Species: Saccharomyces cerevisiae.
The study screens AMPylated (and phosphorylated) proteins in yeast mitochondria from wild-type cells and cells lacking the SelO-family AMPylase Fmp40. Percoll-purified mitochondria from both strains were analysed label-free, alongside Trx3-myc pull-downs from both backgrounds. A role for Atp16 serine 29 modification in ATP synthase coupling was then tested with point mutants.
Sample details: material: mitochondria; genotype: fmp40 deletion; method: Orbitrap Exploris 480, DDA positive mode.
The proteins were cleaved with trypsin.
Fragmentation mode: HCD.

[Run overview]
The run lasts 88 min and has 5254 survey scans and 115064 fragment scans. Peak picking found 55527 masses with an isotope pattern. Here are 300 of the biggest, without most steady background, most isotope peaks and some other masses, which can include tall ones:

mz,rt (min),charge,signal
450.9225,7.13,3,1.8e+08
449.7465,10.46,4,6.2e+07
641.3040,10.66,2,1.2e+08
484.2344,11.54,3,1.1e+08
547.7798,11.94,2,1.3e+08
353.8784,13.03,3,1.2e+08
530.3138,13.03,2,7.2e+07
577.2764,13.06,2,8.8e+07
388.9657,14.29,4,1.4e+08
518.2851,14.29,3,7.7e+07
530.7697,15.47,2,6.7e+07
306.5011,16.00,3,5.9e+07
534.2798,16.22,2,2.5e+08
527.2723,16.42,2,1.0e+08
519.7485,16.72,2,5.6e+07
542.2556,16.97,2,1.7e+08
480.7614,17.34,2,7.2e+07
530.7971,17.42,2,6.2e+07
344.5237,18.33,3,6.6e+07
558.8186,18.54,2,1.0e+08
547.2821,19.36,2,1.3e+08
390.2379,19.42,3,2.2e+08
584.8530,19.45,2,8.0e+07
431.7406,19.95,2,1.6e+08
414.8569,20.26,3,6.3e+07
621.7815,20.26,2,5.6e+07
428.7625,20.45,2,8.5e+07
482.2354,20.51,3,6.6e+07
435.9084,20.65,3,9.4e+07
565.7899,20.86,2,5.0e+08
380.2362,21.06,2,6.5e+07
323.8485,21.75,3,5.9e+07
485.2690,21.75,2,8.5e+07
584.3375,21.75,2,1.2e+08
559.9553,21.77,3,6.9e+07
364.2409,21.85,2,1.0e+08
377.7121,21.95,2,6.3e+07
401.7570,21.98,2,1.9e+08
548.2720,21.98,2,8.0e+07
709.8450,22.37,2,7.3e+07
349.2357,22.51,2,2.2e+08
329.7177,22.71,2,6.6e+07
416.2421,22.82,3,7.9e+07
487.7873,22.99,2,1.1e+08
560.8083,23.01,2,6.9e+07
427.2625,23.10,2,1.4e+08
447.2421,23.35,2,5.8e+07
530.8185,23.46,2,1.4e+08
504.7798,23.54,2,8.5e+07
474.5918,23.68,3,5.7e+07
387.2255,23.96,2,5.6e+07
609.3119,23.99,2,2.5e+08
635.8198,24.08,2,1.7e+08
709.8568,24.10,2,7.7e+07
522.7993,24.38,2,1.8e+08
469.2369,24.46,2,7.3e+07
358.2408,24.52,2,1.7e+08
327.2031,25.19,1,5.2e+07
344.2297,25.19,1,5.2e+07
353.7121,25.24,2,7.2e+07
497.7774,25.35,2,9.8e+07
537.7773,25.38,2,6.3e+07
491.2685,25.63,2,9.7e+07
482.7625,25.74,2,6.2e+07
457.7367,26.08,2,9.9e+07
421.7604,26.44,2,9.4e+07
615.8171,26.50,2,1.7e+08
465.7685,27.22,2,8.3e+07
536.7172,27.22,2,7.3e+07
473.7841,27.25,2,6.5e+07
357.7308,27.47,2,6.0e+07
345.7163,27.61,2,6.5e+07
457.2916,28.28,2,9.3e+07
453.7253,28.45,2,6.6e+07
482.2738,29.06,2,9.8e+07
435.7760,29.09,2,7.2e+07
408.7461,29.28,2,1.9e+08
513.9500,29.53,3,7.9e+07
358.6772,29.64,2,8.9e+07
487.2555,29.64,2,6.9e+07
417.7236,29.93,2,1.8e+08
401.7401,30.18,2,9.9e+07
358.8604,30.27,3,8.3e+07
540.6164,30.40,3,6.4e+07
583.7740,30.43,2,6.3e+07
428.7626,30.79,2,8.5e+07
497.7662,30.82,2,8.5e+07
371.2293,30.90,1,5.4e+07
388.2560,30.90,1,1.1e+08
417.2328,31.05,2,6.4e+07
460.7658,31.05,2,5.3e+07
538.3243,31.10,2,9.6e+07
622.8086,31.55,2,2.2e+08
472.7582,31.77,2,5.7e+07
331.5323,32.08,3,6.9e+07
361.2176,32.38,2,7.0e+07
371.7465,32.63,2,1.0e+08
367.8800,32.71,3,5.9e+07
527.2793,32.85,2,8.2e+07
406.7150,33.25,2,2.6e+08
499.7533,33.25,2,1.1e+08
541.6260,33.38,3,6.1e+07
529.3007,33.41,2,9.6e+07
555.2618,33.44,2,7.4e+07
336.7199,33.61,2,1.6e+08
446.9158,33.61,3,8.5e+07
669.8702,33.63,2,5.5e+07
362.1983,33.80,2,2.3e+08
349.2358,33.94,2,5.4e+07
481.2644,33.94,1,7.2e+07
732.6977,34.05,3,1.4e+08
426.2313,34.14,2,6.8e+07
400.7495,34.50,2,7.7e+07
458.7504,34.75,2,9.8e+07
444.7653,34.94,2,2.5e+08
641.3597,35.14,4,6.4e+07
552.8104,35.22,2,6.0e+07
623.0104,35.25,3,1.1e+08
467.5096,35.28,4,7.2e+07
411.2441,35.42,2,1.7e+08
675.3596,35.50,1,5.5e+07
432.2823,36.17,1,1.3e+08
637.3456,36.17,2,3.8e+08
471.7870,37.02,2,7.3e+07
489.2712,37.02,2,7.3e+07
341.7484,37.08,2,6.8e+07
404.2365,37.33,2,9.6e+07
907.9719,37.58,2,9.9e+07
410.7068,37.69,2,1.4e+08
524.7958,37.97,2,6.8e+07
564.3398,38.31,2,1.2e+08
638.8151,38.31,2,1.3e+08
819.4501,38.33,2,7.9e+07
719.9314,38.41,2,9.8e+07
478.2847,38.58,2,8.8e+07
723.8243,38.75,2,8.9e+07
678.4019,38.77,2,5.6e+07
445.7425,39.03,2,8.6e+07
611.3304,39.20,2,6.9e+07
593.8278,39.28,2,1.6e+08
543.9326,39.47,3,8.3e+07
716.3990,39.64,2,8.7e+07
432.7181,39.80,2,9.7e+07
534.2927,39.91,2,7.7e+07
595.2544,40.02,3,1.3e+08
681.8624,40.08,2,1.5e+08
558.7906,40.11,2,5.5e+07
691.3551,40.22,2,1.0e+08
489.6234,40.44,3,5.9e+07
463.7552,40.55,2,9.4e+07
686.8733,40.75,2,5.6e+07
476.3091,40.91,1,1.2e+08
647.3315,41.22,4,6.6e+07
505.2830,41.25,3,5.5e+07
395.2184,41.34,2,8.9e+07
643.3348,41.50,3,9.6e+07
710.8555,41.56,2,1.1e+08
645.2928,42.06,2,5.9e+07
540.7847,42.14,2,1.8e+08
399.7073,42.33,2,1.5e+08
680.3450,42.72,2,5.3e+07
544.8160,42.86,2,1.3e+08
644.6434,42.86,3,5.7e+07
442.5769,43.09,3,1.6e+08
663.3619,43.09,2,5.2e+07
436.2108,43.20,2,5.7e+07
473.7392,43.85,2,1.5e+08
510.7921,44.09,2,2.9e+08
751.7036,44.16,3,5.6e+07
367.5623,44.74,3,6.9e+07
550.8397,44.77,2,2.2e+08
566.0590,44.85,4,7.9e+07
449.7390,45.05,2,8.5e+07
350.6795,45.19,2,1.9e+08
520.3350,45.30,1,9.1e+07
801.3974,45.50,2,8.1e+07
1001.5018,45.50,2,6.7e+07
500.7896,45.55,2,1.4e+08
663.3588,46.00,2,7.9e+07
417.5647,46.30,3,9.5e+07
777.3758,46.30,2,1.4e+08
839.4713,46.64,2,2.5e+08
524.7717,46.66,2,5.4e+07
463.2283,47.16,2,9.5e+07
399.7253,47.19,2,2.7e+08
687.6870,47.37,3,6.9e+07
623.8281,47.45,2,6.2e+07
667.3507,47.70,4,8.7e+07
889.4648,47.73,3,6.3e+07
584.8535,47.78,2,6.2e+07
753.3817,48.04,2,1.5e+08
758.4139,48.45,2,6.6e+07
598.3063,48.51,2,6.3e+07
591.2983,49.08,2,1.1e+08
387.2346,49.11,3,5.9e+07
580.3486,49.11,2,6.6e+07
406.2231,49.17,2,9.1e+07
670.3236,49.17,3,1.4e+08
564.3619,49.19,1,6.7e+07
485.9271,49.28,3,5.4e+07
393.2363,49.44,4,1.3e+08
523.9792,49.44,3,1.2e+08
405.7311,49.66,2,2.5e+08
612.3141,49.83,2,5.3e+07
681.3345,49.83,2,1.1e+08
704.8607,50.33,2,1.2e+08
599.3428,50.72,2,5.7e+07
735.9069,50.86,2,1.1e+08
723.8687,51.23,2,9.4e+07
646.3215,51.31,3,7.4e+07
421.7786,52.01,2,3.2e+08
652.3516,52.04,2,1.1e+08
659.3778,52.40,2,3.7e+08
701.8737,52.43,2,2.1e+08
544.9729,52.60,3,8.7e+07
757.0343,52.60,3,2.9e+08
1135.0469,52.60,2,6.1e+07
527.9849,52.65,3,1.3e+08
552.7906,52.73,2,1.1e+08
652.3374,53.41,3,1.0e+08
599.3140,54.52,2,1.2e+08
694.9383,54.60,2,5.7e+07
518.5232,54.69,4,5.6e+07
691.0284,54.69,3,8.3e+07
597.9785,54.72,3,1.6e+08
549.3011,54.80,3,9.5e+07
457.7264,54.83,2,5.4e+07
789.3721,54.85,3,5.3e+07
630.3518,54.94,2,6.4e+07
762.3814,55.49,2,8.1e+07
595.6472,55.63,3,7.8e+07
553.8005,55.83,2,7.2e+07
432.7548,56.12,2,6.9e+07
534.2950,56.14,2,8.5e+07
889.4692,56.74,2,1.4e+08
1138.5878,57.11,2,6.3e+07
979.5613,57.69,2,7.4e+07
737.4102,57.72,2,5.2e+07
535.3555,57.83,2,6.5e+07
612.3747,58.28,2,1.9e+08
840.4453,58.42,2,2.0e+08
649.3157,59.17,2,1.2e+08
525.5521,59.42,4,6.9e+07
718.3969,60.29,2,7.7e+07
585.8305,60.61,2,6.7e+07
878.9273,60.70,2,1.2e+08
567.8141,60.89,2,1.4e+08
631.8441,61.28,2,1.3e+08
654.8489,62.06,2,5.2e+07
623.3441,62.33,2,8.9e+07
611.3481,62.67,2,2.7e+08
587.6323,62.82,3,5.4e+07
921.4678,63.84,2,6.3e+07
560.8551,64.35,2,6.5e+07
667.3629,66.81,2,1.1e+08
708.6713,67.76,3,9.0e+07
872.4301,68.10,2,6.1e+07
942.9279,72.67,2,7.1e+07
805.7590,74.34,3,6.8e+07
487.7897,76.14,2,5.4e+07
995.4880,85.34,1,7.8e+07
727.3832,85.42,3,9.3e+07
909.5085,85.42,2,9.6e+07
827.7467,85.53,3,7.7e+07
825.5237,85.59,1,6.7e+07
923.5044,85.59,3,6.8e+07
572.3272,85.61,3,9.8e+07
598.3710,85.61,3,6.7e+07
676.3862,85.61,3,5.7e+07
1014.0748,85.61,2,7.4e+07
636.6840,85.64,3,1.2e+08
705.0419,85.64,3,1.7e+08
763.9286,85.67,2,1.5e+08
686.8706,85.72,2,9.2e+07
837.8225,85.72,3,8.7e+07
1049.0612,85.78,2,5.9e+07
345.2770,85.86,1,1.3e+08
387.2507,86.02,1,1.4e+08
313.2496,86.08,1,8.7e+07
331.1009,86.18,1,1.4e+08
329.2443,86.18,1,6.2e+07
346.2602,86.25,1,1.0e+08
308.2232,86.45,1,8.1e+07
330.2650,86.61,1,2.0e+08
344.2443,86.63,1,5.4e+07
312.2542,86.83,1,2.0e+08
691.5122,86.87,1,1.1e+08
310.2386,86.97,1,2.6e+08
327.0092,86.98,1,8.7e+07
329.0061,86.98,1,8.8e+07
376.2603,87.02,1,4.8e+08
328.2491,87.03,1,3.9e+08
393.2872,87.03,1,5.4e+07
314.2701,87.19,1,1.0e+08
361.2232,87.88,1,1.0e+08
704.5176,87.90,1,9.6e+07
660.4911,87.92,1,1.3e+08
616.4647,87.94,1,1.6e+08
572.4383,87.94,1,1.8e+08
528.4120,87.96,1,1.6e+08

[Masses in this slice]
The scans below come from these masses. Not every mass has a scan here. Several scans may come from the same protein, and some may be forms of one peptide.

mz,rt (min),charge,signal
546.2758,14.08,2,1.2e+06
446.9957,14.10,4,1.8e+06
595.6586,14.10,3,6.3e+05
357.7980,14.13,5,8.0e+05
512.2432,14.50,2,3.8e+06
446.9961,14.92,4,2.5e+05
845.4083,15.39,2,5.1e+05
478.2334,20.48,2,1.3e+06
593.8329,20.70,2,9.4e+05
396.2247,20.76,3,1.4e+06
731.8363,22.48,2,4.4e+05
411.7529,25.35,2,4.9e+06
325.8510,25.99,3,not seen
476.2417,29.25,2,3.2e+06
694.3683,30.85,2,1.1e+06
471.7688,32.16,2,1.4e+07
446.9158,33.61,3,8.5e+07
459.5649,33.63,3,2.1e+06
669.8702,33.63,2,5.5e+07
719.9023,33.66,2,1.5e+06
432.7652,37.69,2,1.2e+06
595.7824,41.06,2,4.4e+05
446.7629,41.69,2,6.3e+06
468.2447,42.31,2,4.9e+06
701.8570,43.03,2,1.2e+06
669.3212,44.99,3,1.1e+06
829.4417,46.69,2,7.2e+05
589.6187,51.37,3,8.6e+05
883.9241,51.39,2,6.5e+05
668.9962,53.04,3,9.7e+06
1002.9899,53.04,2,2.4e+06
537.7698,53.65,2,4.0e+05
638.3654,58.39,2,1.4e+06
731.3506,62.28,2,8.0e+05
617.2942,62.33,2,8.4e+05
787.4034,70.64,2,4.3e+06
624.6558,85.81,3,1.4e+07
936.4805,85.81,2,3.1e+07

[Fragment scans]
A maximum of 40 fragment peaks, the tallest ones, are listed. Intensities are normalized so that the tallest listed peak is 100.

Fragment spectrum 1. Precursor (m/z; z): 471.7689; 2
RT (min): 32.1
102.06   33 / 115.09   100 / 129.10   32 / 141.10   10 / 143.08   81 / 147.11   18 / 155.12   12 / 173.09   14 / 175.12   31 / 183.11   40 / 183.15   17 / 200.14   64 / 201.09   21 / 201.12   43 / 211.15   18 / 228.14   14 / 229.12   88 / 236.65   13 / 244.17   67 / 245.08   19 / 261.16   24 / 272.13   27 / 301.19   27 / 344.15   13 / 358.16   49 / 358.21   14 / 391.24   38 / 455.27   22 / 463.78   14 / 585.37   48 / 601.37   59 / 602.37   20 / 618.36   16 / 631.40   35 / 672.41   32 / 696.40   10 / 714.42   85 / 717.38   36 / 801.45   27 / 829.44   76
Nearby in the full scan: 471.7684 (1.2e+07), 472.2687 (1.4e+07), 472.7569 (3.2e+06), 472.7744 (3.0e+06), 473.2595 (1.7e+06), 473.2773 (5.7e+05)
Peak labels:
- b2, 229.12
- y6, 714.42
- y7, 829.44
- b3, 358.16
- y5, 585.37
- a2, 201.12
- Imm-E, 102.06
- y1, 175.12
- y4-NH3, 455.27
- y4-NH3++, 228.14
- y4++, 236.65
- y6-H2O, 696.40
Best hit: LDELPTVR (99%)

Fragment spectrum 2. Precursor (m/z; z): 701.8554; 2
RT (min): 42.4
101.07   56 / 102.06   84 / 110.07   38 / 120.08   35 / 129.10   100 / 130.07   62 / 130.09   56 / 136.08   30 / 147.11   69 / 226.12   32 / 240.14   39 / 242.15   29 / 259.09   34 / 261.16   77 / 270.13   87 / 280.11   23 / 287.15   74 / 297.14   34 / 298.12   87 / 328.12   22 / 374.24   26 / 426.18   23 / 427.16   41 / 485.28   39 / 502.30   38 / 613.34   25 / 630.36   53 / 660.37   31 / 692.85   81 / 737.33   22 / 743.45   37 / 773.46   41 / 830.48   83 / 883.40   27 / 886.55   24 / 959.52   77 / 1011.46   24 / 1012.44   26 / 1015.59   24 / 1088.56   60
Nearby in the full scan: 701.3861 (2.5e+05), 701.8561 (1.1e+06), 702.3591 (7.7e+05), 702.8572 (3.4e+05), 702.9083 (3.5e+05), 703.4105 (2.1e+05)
Peak labels:
- y1-H2O, 129.10
- b2-NH3, 298.12
- Imm-E, 102.06
- y7, 830.48
- precursor-H2O++, 692.85
- y2, 261.16
- y8, 959.52
- a2, 287.15
- y1, 147.11
- y9, 1088.56
- y1-NH3, 130.09
- a1, 101.07
- y5, 630.36
- b3-NH3, 427.16
- y4-NH3, 485.28
- y4, 502.30
- y6, 743.45
- int. EE, 259.09
- b2-H2O, 297.14
- int. LQ, 242.15
- b7-H2O, 883.40
- y3, 374.24
- b8-NH3, 1012.44
- y5-NH3, 613.34
- b8-H2O, 1011.46
- b3-H2O, 426.18
Best hit: QWEESLQQLNK (99%)

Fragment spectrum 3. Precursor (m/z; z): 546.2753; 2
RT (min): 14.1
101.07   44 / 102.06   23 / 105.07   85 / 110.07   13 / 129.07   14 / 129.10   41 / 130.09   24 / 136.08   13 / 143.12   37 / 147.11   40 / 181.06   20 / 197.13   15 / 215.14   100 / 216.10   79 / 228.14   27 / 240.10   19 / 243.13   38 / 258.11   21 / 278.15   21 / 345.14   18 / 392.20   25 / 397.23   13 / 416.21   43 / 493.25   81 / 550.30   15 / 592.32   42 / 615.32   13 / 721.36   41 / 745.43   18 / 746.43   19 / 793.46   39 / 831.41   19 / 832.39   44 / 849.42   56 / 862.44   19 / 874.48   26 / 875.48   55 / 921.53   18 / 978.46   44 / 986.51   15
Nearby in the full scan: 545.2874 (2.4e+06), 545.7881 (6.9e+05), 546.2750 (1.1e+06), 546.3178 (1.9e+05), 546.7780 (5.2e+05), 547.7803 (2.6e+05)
Peak labels:
- a2, 215.14
- y4, 493.25
- int. TN, 216.10
- y7, 849.42
- Imm-Q, 101.07
- y7-NH3, 832.39
- y8, 978.46
- y7-H2O++, 416.21
- y5, 592.32
- y1-H2O, 129.10
- y6, 721.36
- y1, 147.11
- b2, 243.13
- y3, 392.20
- y1-NH3, 130.09
- Imm-E, 102.06
- y2, 278.15
- int. EQ, 258.11
- int. EQ-H2O, 240.10
- y7-H2O, 831.41
Best hit: IEQEVTNMK (99%)

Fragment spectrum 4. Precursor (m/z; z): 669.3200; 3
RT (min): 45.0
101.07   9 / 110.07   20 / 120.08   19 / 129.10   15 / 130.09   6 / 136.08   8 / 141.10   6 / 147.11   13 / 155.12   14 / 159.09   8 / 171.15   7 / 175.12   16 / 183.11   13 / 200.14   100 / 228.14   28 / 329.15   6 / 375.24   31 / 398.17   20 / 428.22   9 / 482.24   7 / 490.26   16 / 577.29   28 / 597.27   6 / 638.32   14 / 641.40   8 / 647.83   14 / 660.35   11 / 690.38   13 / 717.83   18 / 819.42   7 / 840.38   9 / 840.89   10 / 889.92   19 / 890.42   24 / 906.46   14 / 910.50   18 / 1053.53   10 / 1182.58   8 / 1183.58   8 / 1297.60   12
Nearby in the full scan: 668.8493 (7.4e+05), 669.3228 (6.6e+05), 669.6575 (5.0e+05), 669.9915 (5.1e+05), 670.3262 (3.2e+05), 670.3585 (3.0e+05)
Peak labels:
- a2, 200.14
- y3, 375.24
- y5, 577.29
- b2, 228.14
- y16++ 13C, 890.42
- Imm-H, 110.07
- y16++, 889.92
- Imm-F, 120.08
- y12++, 717.83
- y1, 175.12
- y4, 490.26
- y8, 906.46
- y6, 690.38
- y11, 1297.60
- y15++ 13C, 840.89
- y9, 1053.53
- y15++, 840.38
- y10 13C, 1183.58
- y10, 1182.58
- y7, 819.42
Best hit: NIVGSTHDEFSELSN[Deamidated]SIR (99%)

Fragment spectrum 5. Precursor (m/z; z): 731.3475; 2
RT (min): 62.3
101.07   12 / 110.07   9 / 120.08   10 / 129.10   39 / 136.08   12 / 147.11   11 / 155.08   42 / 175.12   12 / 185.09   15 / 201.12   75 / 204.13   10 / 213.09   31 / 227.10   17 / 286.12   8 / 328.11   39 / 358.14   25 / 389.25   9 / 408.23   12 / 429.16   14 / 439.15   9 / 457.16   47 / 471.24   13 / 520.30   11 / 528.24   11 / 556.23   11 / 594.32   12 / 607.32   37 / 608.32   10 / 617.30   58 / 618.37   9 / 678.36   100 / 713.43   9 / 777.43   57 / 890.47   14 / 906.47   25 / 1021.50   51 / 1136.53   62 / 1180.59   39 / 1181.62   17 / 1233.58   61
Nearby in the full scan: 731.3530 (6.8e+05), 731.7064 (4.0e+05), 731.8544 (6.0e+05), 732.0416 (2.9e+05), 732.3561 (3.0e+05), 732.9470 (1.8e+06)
Peak labels:
- y6, 678.36
- a2, 201.12
- y10, 1136.53
- y11, 1233.58
- y11++, 617.30
- y7, 777.43
- y9, 1021.50
- int. PDDE, 457.16
- int. PDD, 328.11
- y5, 607.32
- int. PD, 213.09
- y8, 906.47
- int. PD-CO, 185.09
- y1, 175.12
- y4, 520.30
- b5, 556.23
- y3, 389.25
Best hit: DIPDDEVASMLTR (90%)

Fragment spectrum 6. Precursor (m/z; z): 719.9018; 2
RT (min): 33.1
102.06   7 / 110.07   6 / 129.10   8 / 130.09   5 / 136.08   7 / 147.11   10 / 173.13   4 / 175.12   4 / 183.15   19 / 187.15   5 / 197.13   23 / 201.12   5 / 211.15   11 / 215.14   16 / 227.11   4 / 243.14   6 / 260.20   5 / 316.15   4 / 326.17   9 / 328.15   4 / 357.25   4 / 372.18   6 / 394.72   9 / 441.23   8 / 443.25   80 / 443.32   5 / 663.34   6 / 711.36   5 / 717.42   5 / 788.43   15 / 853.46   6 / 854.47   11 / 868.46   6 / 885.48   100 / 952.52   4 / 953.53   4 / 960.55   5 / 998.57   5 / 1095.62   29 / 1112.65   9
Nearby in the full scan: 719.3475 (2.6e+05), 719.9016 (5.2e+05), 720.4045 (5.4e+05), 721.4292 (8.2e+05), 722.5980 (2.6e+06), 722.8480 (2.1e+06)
Peak labels:
- y8, 885.48
- y8++, 443.25
- y10, 1095.62
- b2-H2O, 197.13
- int. PI-CO, 183.15
- b2, 215.14
- y7, 788.43
- int. PI, 211.15
- b3-H2O, 326.17
- y7++, 394.72
- b4, 441.23
- Imm-E, 102.06
- y8-NH3, 868.46
- y9, 998.57
- a2, 187.15
- y1, 175.12
Best hit: ITEPIPPTTSNLR (99%)

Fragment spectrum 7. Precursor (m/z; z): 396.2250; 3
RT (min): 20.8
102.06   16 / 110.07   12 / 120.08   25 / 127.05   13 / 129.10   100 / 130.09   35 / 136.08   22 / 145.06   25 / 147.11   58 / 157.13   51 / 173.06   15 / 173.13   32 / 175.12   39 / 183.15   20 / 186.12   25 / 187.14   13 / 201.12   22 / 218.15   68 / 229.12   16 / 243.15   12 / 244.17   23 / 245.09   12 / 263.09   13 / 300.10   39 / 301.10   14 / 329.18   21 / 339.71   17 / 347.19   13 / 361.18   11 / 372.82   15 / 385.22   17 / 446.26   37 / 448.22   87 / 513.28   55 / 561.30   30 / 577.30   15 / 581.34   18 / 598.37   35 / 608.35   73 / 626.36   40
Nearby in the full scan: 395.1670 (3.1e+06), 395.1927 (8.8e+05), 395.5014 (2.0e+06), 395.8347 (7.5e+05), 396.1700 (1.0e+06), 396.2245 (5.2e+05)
Peak labels:
- y4, 448.22
- b5-H2O, 608.35
- b4, 513.28
- b5, 626.36
- y1, 175.12
- a5, 598.37
- y5, 561.30
- y6-NH3++, 329.18
- b3, 385.22
- y3, 361.18
Best hit: LRDQLLSADR (99%)

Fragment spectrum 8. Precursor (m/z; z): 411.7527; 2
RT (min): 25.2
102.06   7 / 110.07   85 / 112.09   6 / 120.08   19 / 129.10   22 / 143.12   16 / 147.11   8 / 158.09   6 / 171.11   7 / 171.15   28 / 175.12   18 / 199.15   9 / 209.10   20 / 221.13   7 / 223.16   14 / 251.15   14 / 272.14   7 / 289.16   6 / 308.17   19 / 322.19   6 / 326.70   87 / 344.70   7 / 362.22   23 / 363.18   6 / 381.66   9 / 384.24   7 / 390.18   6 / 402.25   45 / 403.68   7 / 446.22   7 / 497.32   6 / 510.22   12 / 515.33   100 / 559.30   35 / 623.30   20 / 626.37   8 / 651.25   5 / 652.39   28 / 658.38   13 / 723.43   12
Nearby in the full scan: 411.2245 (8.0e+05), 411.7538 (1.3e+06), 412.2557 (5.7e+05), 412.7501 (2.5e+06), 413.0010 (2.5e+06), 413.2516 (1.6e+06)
Peak labels:
- y4, 515.33
- y5++, 326.70
- Imm-H, 110.07
- y3, 402.25
- y5, 652.39
- y6++, 362.22
- int. AH, 209.10
- b3, 308.17
- y1, 175.12
- a2, 143.12
- int. HL-CO, 223.16
- int. HL, 251.15
- y6, 723.43
- b2, 171.11
- y2-NH3, 272.14
- y3-H2O, 384.24
- Imm-R-NH3, 112.09
- y2, 289.16
- int. AHL, 322.19
- y4-H2O, 497.32
- y1-NH3, 158.09
Best hit: VAHLLNR (99%)

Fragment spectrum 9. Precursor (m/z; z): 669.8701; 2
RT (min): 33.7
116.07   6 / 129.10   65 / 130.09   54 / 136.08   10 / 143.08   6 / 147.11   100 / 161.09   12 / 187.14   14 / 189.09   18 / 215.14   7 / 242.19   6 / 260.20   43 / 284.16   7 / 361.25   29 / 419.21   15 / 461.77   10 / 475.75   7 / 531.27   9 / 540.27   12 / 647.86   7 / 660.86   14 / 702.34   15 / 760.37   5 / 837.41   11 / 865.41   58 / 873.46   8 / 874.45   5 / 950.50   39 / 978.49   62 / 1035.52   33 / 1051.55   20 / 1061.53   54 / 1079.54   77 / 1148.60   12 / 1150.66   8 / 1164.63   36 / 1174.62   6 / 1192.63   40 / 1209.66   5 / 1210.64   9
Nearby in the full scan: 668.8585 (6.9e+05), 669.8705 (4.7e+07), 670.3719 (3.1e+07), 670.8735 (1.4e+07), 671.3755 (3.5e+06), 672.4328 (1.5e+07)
Peak labels:
- y1, 147.11
- b9, 1079.54
- y1-H2O, 129.10
- b8, 978.49
- b7, 865.41
- y1-NH3, 130.09
- b9-H2O, 1061.53
- y2, 260.20
- b10, 1192.63
- a8, 950.50
- a10, 1164.63
- y3, 361.25
- a9, 1051.55
- b2, 189.09
- b6, 702.34
- int. TL-CO, 187.14
- precursor-H2O++, 660.86
- b9++, 540.27
- a2, 161.09
- a7, 837.41
- Imm-Y, 136.08
- y7++, 461.77
- b9-H2O++, 531.27
- y9, 1150.66
- int. TL, 215.14
- b3-H2O, 284.16
- y2-H2O, 242.19
- b10-H2O, 1174.62
Best hit: STLDREYITLK (99%)

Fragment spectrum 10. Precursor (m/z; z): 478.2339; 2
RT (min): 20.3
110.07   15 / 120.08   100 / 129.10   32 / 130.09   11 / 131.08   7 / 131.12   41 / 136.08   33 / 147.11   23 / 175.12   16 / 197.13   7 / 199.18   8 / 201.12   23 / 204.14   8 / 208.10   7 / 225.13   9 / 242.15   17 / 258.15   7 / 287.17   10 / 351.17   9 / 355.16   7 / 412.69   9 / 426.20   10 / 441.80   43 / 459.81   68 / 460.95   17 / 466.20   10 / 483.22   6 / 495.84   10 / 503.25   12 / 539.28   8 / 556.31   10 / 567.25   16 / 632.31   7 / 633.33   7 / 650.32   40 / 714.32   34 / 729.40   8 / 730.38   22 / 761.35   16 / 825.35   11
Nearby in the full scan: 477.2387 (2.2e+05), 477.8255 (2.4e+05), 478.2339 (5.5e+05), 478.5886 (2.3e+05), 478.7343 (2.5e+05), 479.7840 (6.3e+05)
Peak labels:
- Imm-F, 120.08
- y6-CH4SO, 650.32
- y6, 714.32
- y1-H2O, 129.10
- y1, 147.11
- b2, 242.15
- y5, 567.25
- y5-CH4SO, 503.25
- y1-NH3, 130.09
- y7-NH3, 825.35
- y4, 466.20
- y3-CH4SO, 287.17
- y3, 351.17
- b2-NH3, 225.13
- y7-H2O++, 412.69
- y2, 204.14
Best hit: LQFTDM[Oxidation]GK (99%)

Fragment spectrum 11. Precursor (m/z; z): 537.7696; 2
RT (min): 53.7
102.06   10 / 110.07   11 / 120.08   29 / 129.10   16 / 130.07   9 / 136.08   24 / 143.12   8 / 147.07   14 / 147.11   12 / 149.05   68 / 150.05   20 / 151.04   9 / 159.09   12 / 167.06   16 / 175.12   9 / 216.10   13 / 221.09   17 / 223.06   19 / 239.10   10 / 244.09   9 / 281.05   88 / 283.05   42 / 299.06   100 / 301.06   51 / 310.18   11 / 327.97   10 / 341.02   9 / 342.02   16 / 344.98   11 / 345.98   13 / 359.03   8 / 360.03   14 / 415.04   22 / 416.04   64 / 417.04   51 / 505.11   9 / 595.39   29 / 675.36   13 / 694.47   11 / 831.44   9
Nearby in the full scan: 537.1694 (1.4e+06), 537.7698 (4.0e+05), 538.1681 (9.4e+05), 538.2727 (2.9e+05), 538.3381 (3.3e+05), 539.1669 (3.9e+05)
Peak labels:
- Imm-F, 120.08
- Imm-Y, 136.08
- y1-H2O, 129.10
- a2, 216.10
- y5, 675.36
- y1, 147.11
- y2, 310.18
- Imm-E, 102.06
- b2, 244.09
- y7, 831.44
Best hit: NEGVFAFYK (90%)

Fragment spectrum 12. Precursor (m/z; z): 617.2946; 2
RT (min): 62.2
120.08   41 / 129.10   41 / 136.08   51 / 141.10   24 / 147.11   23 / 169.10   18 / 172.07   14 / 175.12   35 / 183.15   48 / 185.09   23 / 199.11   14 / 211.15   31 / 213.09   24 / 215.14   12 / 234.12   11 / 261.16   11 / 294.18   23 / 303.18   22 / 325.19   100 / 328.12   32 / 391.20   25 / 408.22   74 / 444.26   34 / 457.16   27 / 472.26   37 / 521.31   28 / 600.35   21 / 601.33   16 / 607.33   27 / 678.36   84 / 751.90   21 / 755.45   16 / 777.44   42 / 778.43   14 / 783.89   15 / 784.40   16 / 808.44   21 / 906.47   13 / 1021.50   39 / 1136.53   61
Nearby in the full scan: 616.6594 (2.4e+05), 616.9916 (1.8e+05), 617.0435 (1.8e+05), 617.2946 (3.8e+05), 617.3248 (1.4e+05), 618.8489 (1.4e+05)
Relative to scan 5, this peptide measures about 228.11 Da lighter. The peaks in common include that scan's y1, y5, y6, y8, y9 and y10. Shifted by that mass: scan 5's b5 to 328.12 (b3 here).
Peak labels:
- y6, 678.36
- y10, 1136.53
- y9, 1021.50
- y1, 175.12
- b3, 328.12
- y5, 607.33
- b4, 457.16
- b2, 213.09
- a2, 185.09
- y8, 906.47
Best hit: PDDEVASMLTR (99%)

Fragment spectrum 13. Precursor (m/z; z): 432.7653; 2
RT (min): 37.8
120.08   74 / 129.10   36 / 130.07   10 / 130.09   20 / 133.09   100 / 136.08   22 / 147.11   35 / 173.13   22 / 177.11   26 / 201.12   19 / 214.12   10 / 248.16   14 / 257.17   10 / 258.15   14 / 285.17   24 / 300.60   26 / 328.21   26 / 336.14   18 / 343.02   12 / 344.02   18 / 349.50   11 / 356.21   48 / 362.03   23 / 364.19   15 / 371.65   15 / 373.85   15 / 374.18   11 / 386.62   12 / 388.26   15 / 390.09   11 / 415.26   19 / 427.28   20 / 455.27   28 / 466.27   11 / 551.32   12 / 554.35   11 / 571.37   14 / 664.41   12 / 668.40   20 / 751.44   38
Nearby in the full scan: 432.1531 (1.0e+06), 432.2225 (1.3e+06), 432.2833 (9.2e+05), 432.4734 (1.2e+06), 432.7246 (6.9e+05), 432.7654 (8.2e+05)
Peak labels:
- y6, 751.44
- y1-H2O, 129.10
- y1, 147.11
- a2, 173.13
- Imm-Y, 136.08
- y1-NH3, 130.09
- b2, 201.12
- y3, 388.26
- int. SLY, 364.19
- y2-NH3, 258.15
- y5, 664.41
- y4, 551.32
- y2-H2O, 257.17
Best hit: ISLYLQK (99%)

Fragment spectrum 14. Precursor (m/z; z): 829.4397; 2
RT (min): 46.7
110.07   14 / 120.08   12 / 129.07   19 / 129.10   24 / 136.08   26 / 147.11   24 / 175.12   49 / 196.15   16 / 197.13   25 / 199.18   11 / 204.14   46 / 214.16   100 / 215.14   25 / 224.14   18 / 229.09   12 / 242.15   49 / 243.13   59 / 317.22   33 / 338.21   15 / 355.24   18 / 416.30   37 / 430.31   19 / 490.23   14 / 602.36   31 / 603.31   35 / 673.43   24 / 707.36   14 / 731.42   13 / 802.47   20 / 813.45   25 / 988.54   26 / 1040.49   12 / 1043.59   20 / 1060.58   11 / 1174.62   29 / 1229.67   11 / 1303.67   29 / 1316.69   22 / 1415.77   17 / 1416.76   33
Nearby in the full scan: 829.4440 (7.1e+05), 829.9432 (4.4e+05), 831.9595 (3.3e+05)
Peak labels:
- b2, 243.13
- y1, 175.12
- y3, 416.30
- y5, 602.36
- a2, 215.14
- y7-NH3, 813.45
- y12, 1316.69
- y9, 1043.59
- y13, 1415.77
- y6, 731.42
- y11, 1229.67
Best hit: LEVSGENVVEADLKR (90%)

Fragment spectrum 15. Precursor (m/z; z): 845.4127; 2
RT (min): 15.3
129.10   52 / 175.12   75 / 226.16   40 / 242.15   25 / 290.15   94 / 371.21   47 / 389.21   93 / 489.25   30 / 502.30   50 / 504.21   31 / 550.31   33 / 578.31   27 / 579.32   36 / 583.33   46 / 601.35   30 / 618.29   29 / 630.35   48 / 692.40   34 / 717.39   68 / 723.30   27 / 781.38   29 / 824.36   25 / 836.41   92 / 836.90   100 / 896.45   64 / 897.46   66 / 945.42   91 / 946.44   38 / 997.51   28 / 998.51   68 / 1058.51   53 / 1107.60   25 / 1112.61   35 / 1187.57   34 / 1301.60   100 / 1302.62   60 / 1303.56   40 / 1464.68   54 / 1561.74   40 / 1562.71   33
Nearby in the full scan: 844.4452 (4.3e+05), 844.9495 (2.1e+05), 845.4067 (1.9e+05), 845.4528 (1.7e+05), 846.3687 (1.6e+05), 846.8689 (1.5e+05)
Peak labels:
- precursor-NH3++, 836.90
- y11, 1301.60
- b3, 389.21
- precursor-H2O++, 836.41
- y8, 945.42
- y1, 175.12
- y12, 1464.68
- y9, 1058.51
- b3-H2O, 371.21
- b2, 226.16
- y13, 1561.74
- y10, 1187.57
- int. PYNE, 504.21
- y4, 489.25
- y13++, 781.38
- y5, 618.29
Best hit: KPYNELTPEEQGER (99%)

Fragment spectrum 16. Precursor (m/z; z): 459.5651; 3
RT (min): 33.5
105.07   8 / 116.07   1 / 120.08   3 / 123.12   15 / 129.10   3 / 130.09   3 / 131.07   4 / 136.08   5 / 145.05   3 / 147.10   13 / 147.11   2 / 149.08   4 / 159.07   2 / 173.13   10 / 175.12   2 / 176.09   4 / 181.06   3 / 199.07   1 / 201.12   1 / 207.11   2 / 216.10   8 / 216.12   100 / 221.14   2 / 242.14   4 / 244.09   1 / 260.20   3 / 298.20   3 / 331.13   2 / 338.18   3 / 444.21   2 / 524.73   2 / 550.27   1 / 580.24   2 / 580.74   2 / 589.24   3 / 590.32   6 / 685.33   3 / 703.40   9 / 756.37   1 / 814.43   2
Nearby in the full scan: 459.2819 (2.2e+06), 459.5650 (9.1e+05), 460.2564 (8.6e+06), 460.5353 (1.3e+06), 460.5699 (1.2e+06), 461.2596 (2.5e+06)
Peak labels:
- Imm-Y, 136.08
- y1-H2O, 129.10
- y1-NH3, 130.09
- y2, 260.20
- y1, 147.11
Best hit: STLDREYITLK + a calcium ion in place of two protons (+37.947 Da) (site open) (30%)

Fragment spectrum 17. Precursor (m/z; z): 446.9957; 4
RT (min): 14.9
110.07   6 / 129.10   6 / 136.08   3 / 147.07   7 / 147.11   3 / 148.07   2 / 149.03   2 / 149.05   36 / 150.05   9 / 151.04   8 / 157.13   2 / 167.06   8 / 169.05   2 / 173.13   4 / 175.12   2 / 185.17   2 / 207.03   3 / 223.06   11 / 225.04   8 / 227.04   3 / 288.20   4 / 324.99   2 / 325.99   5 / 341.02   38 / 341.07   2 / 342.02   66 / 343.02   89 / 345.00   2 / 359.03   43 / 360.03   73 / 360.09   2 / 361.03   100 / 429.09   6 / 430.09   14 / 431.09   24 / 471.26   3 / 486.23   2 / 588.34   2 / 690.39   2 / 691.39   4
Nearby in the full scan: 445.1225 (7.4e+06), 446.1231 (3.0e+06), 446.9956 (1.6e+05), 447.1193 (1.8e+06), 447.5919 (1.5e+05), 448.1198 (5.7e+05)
Peak labels: -
Best hit: not identified

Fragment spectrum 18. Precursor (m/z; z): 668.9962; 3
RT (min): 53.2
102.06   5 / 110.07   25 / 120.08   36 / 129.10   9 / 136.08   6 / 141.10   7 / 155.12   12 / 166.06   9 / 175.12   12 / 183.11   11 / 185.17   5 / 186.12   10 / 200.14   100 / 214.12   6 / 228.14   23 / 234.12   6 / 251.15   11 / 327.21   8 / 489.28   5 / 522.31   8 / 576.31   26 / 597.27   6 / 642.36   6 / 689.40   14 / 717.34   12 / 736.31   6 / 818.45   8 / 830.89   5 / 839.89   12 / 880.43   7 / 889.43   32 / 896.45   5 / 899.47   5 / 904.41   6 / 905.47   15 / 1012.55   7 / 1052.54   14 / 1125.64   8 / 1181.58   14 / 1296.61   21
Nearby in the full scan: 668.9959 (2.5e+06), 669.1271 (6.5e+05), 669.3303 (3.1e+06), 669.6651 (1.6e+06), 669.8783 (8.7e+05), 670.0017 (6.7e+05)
Compared with scan 4, this peptide measures about 0.97 Da lighter. Shared peaks include scan 4's b2 and y1. Shifted by that mass: scan 4's y4 to 489.28, y5 to 576.31, y6 to 689.40, y7 to 818.45, y8 to 905.47.
Peak labels:
- a2, 200.14
- Imm-F, 120.08
- y16++, 889.43
- y5, 576.31
- Imm-H, 110.07
- b2, 228.14
- y11, 1296.61
- y8, 905.47
- y9, 1052.54
- y6, 689.40
- y10, 1181.58
- y1, 175.12
- y15++, 839.89
- y12++, 717.34
- y7, 818.45
- b3, 327.21
- y16-H2O++, 880.43
- Imm-E, 102.06
- y4, 489.28
- y15-H2O++, 830.89
Best hit: NIVGSTHDEFSELSNSIR (99%)

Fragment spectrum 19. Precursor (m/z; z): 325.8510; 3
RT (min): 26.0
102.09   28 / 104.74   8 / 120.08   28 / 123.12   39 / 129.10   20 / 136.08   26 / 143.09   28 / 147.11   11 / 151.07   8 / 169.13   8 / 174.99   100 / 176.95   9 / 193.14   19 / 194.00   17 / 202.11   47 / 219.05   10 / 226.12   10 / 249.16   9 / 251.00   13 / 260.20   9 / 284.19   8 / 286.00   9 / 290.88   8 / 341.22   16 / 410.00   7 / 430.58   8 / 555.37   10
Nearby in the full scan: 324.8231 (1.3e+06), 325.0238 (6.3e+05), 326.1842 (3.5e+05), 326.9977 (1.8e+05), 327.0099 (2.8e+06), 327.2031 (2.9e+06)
Peak labels: -
Best hit: no reliable match

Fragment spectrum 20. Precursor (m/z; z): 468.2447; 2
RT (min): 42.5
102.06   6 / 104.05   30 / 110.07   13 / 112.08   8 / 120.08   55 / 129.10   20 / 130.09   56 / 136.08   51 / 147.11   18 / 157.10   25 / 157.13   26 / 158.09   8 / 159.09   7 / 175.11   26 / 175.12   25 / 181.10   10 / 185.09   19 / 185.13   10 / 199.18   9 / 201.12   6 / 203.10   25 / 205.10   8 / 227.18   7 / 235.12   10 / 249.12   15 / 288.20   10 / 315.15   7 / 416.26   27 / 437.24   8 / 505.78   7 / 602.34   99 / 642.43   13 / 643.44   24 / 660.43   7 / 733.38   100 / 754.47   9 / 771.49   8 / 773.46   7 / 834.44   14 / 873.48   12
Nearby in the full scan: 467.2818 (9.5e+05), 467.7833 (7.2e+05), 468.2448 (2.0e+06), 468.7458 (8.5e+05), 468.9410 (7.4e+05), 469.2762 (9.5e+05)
Peak labels:
- y5, 733.38
- y4, 602.34
- Imm-M, 104.05
- y3, 416.26
- a2, 175.11
- b2, 203.10
- y1, 175.12
- b2-H2O, 185.09
- y6, 834.44
- y2, 288.20
- y1-NH3, 158.09
- Imm-W, 159.09
- int. WQ, 315.15
Best hit: TTMWQIR (99%)

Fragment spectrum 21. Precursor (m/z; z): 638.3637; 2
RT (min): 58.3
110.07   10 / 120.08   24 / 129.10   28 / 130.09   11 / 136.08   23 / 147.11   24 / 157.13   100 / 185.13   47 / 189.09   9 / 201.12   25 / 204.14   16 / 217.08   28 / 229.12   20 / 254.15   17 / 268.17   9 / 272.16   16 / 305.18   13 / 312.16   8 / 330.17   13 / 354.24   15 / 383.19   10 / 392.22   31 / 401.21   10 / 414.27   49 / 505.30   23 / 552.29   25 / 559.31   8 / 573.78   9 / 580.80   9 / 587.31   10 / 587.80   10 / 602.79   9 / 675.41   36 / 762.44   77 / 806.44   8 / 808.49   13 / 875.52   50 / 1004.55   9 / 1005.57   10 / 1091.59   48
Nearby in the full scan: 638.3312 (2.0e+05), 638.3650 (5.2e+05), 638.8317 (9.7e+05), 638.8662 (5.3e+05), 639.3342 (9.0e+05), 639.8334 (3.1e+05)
Peak labels:
- a2, 157.13
- y8, 762.44
- y9, 875.52
- y11, 1091.59
- b2, 185.13
- y7, 675.41
- y4, 392.22
- y1-H2O, 129.10
- int. SE, 217.08
- y2-NH3, 201.12
- y1, 147.11
- y5, 505.30
- b3-H2O, 254.15
- b3, 272.16
- y3, 305.18
- int. LSE, 330.17
- y1-NH3, 130.09
- b4, 401.21
- b4-H2O, 383.19
- int. SE-CO, 189.09
- int. LSE-H2O, 312.16
Best hit: ALSELSGLISSAK (99%)

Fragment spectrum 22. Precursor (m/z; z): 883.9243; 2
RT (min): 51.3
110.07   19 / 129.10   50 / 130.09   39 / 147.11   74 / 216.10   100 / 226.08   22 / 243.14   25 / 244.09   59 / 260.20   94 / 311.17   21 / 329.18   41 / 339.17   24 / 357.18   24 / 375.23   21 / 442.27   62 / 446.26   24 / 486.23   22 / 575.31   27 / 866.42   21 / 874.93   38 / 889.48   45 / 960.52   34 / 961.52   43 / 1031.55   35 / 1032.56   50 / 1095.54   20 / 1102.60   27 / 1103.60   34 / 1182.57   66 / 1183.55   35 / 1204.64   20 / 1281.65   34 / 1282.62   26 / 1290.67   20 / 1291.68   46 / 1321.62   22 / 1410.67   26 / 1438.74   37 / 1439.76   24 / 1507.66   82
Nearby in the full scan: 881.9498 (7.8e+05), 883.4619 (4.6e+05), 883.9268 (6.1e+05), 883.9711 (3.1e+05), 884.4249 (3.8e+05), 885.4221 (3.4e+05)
Peak labels:
- a2, 216.10
- y2, 260.20
- b14, 1507.66
- y1, 147.11
- y11, 1182.57
- b2, 244.09
- y1-H2O, 129.10
- a3, 329.18
- y1-NH3, 130.09
- precursor-H2O++, 874.93
- y12, 1281.65
- y5, 575.31
- y13, 1410.67
- int. LE, 243.14
- b3, 357.18
- y4, 446.26
- b3-H2O, 339.17
- b2-H2O, 226.08
- b4, 486.23
- y3, 375.23
- y10, 1095.54
Best hit: ENLEVSGENVVEADLK with a sodium ion in place of a proton (+21.982 Da); the site is not settled (90%)

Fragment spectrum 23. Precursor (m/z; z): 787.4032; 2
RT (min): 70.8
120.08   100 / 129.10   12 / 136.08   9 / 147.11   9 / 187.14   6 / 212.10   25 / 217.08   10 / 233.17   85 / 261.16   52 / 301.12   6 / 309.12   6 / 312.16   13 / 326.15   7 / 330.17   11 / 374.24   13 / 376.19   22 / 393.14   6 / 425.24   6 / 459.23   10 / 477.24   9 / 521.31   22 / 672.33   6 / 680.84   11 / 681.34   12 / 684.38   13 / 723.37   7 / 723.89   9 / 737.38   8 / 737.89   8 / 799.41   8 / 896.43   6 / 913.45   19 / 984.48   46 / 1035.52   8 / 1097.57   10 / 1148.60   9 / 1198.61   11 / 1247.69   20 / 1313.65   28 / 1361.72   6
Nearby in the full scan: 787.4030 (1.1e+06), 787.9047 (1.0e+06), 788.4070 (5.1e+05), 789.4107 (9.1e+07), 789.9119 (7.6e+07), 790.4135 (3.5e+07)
Peak labels:
- Imm-F, 120.08
- a2, 233.17
- b2, 261.16
- y8, 984.48
- b11, 1313.65
- y4, 521.31
- b3, 376.19
- y7, 913.45
- int. LDT-H2O, 312.16
- y5, 684.38
- y3, 374.24
- y1-H2O, 129.10
- y10, 1198.61
- int. LDT, 330.17
- y9, 1097.57
- b4-H2O, 459.23
- int. DT, 217.08
- y1, 147.11
- b4, 477.24
- Imm-Y, 136.08
- y6, 799.41
- int. NDY, 393.14
- int. AND, 301.12
- y7-NH3, 896.43
Best hit: FLDTLANDYFLNK (99%)

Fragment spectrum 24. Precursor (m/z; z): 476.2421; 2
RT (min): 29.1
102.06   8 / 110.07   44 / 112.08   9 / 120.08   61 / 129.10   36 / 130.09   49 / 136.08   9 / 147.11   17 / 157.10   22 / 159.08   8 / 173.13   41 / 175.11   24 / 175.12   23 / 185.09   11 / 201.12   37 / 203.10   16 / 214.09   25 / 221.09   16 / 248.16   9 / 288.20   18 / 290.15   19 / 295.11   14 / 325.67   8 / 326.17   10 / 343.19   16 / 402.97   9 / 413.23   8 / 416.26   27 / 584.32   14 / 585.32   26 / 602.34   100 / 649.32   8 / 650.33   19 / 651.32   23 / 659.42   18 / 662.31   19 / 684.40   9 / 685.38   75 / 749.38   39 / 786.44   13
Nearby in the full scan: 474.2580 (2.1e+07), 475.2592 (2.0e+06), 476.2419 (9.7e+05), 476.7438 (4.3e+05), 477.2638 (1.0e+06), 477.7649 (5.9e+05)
Against scan 20, the neutral mass is about 15.99 Da heavier. The peaks in common include scan 20's b2, y1, y2, y3 and y4. Moved by the same mass: that scan's y5 to 749.38.
Peak labels:
- y4, 602.34
- y5-CH4SO, 685.38
- y5, 749.38
- y3, 416.26
- y4-NH3, 585.32
- a2, 175.11
- y1, 175.12
- y2, 288.20
- b2, 203.10
- b2-H2O, 185.09
Best hit: TTM[Oxidation]WQIR (99%)

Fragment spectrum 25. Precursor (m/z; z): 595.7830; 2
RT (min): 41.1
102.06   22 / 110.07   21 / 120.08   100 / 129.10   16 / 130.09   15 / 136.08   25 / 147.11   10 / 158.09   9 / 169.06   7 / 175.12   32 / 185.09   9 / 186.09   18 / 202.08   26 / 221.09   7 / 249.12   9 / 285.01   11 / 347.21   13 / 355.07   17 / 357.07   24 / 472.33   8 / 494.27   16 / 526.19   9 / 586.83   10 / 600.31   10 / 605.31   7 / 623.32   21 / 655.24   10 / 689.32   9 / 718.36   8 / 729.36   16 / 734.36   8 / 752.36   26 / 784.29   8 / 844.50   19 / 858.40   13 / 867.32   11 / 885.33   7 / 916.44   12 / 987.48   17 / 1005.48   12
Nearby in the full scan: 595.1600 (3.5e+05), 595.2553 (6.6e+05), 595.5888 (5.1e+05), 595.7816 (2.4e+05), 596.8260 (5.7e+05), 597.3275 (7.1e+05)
Peak labels:
- Imm-F, 120.08
- y1, 175.12
- Imm-Y, 136.08
- Imm-E, 102.06
- b2, 186.09
- y7-H2O, 987.48
- y5, 729.36
- y6, 858.40
- y7, 1005.48
- y4, 600.31
- a2, 158.09
- b2-NH3, 169.06
Best hit: ANFEEYYVR (90%)

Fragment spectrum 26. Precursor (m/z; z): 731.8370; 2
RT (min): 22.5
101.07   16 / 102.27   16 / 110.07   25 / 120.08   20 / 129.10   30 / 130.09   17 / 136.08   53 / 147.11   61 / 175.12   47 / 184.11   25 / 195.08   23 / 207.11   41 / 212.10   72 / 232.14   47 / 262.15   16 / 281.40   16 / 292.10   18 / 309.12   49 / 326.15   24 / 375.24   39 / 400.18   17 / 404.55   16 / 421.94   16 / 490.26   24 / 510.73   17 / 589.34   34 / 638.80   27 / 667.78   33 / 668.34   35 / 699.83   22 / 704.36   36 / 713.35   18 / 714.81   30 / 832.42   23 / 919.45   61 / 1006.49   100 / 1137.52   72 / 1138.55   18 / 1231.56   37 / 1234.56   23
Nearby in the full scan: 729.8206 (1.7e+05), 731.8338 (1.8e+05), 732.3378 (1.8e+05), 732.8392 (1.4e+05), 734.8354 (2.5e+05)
Peak labels:
- y9, 1006.49
- y10, 1137.52
- b2, 212.10
- y8, 919.45
- b3-NH3, 309.12
- y1, 175.12
- y3, 375.24
- y6, 704.36
- y5, 589.34
- a2, 184.11
- y4, 490.26
- b3, 326.15
- y11-NH3, 1234.56
- b2-NH3, 195.08
- y7, 832.42
- Imm-Q, 101.07
- y2, 262.15
Best hit: NPNMSSQDVDLSR (99%)

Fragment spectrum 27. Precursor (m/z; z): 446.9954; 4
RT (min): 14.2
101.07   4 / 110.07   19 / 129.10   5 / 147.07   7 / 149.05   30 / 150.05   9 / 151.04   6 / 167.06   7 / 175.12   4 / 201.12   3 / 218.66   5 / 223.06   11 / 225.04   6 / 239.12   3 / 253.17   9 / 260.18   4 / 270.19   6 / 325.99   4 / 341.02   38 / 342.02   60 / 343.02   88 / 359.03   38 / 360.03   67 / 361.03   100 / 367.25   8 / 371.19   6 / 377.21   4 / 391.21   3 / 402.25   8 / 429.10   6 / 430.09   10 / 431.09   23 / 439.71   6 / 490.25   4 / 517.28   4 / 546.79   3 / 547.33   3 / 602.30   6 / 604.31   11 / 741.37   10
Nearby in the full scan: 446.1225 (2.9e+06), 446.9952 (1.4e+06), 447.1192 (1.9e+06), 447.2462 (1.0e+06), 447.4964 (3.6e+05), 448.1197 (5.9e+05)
Peak labels:
- Imm-H, 110.07
- y5, 604.31
- y6, 741.37
- b2-NH3, 253.17
- b3, 367.25
- y3, 402.25
- b2, 270.19
- y10-NH3++, 602.30
- y6++, 371.19
- y7++, 439.71
- y8++, 490.25
- y4, 517.28
- Imm-Q, 101.07
- y1, 175.12
- y9++, 546.79
- b5-H2O, 547.33
Best hit: IRPPTQLTHHSN[Deamidated]NLR (98%)

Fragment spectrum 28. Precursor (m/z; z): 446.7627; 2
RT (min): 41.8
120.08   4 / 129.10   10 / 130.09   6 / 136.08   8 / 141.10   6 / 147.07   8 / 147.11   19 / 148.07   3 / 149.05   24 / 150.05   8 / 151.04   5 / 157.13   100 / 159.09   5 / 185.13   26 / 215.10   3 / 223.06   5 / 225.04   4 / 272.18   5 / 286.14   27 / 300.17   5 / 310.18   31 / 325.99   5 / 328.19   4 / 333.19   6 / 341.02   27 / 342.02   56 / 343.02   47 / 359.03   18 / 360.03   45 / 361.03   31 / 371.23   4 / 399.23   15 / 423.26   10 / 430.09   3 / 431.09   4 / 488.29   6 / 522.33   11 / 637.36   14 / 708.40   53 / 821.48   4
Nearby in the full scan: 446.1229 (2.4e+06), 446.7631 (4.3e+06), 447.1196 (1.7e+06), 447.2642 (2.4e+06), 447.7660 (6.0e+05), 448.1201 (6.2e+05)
Peak labels:
- a2, 157.13
- y6, 708.40
- y2, 310.18
- int. ADV, 286.14
- b2, 185.13
- y1, 147.11
- int. LADV, 399.23
- y5, 637.36
- y4, 522.33
- y1-H2O, 129.10
- y3, 423.26
- Imm-Y, 136.08
- y1-NH3, 130.09
- y7, 821.48
- int. DVL, 328.19
- int. DV, 215.10
Best hit: ALADVLYK (99%)

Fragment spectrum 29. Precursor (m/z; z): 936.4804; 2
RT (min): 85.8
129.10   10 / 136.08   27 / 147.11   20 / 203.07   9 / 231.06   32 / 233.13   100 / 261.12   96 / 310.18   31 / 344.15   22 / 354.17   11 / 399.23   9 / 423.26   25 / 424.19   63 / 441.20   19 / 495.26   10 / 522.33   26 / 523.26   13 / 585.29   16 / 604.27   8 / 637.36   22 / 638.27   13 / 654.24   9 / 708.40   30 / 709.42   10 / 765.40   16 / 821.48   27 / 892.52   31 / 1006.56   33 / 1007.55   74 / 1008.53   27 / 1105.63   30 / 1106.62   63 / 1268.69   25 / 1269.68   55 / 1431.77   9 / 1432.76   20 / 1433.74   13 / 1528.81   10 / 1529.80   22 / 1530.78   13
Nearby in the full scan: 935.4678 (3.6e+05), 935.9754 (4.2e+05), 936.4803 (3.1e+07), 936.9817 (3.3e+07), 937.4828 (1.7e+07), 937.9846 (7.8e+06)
Compared with scan 28, this peptide measures about 979.44 Da heavier. Recurring here: scan 28's y1, y2, y3, y4, y5, y6 and y7.
Peak labels:
- int. PY-CO, 233.13
- int. PY, 261.12
- int. PYY, 424.19
- y9, 1006.56
- b2, 231.06
- y8, 892.52
- y2, 310.18
- y6, 708.40
- y10, 1105.63
- y7, 821.48
- Imm-Y, 136.08
- y4, 522.33
- y11, 1268.69
- y3, 423.26
- y5, 637.36
- b3, 344.15
- y1, 147.11
- b4, 441.20
- int. PYYV, 523.26
- y1-H2O, 129.10
- y13, 1528.81
- a2, 203.07
- int. LADV, 399.23
- b5, 604.27
Best hit: DDLPYYVNALADVLYK (99%)

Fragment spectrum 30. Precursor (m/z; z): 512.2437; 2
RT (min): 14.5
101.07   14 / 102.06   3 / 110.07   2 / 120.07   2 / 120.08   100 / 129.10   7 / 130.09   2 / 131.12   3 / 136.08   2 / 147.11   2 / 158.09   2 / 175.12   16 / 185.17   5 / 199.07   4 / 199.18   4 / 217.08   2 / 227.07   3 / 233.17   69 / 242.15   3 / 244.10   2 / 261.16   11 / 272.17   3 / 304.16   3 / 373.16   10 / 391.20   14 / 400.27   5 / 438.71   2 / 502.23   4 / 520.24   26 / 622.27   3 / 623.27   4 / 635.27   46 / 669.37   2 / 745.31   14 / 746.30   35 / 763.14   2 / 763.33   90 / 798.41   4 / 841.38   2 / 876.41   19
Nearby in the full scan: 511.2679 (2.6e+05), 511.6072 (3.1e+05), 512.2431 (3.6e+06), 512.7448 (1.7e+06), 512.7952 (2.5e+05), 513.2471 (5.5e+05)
Peak labels:
- Imm-F, 120.08
- y6, 763.33
- a2, 233.17
- y5, 635.27
- y6-NH3, 746.30
- y4, 520.24
- y7, 876.41
- y1, 175.12
- y6-H2O, 745.31
- Imm-Q, 101.07
- y3, 391.20
- b2, 261.16
- y6-H2O++, 373.16
- y4-H2O, 502.23
- int. ES-H2O, 199.07
- y2, 304.16
- int. LQ, 242.15
- Imm-E, 102.06
- int. ES, 217.08
- y1-NH3, 158.09
- int. QD, 244.10
- y7++, 438.71
Best hit: FLQDESER (99%)

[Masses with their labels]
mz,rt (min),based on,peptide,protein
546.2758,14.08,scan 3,IEQEVTNMK,FMP32
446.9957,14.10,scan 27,IRPPTQLTHHSN[Deamidated]NLR,MRPL4
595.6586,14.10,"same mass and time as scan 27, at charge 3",IRPPTQLTHHSN[Deamidated]NLR,MRPL4
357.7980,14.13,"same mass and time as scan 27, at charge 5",IRPPTQLTHHSN[Deamidated]NLR,MRPL4
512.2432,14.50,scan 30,FLQDESER,MRPL4
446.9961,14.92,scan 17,unknown,-
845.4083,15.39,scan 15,KPYNELTPEEQGER,TIM22
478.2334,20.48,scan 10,LQFTDM[Oxidation]GK,TIM22
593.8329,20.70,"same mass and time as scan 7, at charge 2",LRDQLLSADR,FMP32
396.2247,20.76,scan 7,LRDQLLSADR,FMP32
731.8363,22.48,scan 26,NPNMSSQDVDLSR,YMC2
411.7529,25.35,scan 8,VAHLLNR,QCR2
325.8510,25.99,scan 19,unknown,-
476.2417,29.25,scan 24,TTM[Oxidation]WQIR,MRPL4
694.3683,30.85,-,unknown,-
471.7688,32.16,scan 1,LDELPTVR,MRPL4
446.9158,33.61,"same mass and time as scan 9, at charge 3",STLDREYITLK,QCR2
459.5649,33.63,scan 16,"STLDREYITLK plus a calcium ion in place of two protons (+37.947 Da), site not determined (only a guess)","QCR2, if the peptide is right"
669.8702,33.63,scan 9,STLDREYITLK,QCR2
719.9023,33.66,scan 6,ITEPIPPTTSNLR,MRPL4
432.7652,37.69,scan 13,ISLYLQK,MRX4
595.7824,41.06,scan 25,ANFEEYYVR,AHA1
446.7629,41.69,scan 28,ALADVLYK,QCR2
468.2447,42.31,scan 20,TTMWQIR,MRPL4
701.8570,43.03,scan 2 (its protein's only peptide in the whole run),QWEESLQQLNK,MIM2 (rests on one peptide)
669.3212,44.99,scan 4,NIVGSTHDEFSELSN[Deamidated]SIR,MRPL4
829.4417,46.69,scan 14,LEVSGENVVEADLKR,QCR2
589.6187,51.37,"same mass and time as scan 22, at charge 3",ENLEVSGENVVEADLK + a sodium ion in place of a proton (+21.982 Da) (site open),QCR2
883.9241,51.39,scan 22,"ENLEVSGENVVEADLK and a sodium ion in place of a proton (+21.982 Da), position not fixed by the fragments",QCR2
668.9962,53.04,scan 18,NIVGSTHDEFSELSNSIR,MRPL4
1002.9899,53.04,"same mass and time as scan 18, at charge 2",NIVGSTHDEFSELSNSIR,MRPL4
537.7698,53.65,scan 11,NEGVFAFYK,YMC2
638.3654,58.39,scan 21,ALSELSGLISSAK,QCR2
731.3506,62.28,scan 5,DIPDDEVASMLTR,MRPL4
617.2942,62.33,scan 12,PDDEVASMLTR,MRPL4
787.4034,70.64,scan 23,FLDTLANDYFLNK,MRPL4
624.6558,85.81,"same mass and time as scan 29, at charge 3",DDLPYYVNALADVLYK,QCR2
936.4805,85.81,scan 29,DDLPYYVNALADVLYK,QCR2

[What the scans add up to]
- Scans 1, 4, 5, 6, 12, 18, 20, 23, 24, 27 and 30: 9 peptides of Large ribosomal subunit protein uL29m (MRPL4, P36517). These scans cover residues 34-61, 129-153, 169-176, 179-204 and 295-302 of its 319 residues.
- Scans 3 and 7: 2 peptides of Protein FMP32, mitochondrial (FMP32, P43557). These scans cover residues 93-102 and 166-174 of its 207 residues.
- Scans 8, 9, 14, 21, 22, 28 and 29: 7 peptides of Cytochrome b-c1 complex subunit 2, mitochondrial (QCR2, P07257). These scans cover residues 47-53, 80-90, 96-111, 183-199 and 263-275 of its 368 residues. Scan 16 may belong here too.
- Scans 10 and 15: 2 peptides of Mitochondrial import inner membrane translocase subunit TIM22 (TIM22, Q12328). These scans cover residues 17-30 and 113-120 of its 207 residues.
- Scans 11 and 26: 2 peptides of Carrier protein YMC2, mitochondrial (YMC2, P38087). These scans cover residues 81-89 and 124-136 of its 329 residues.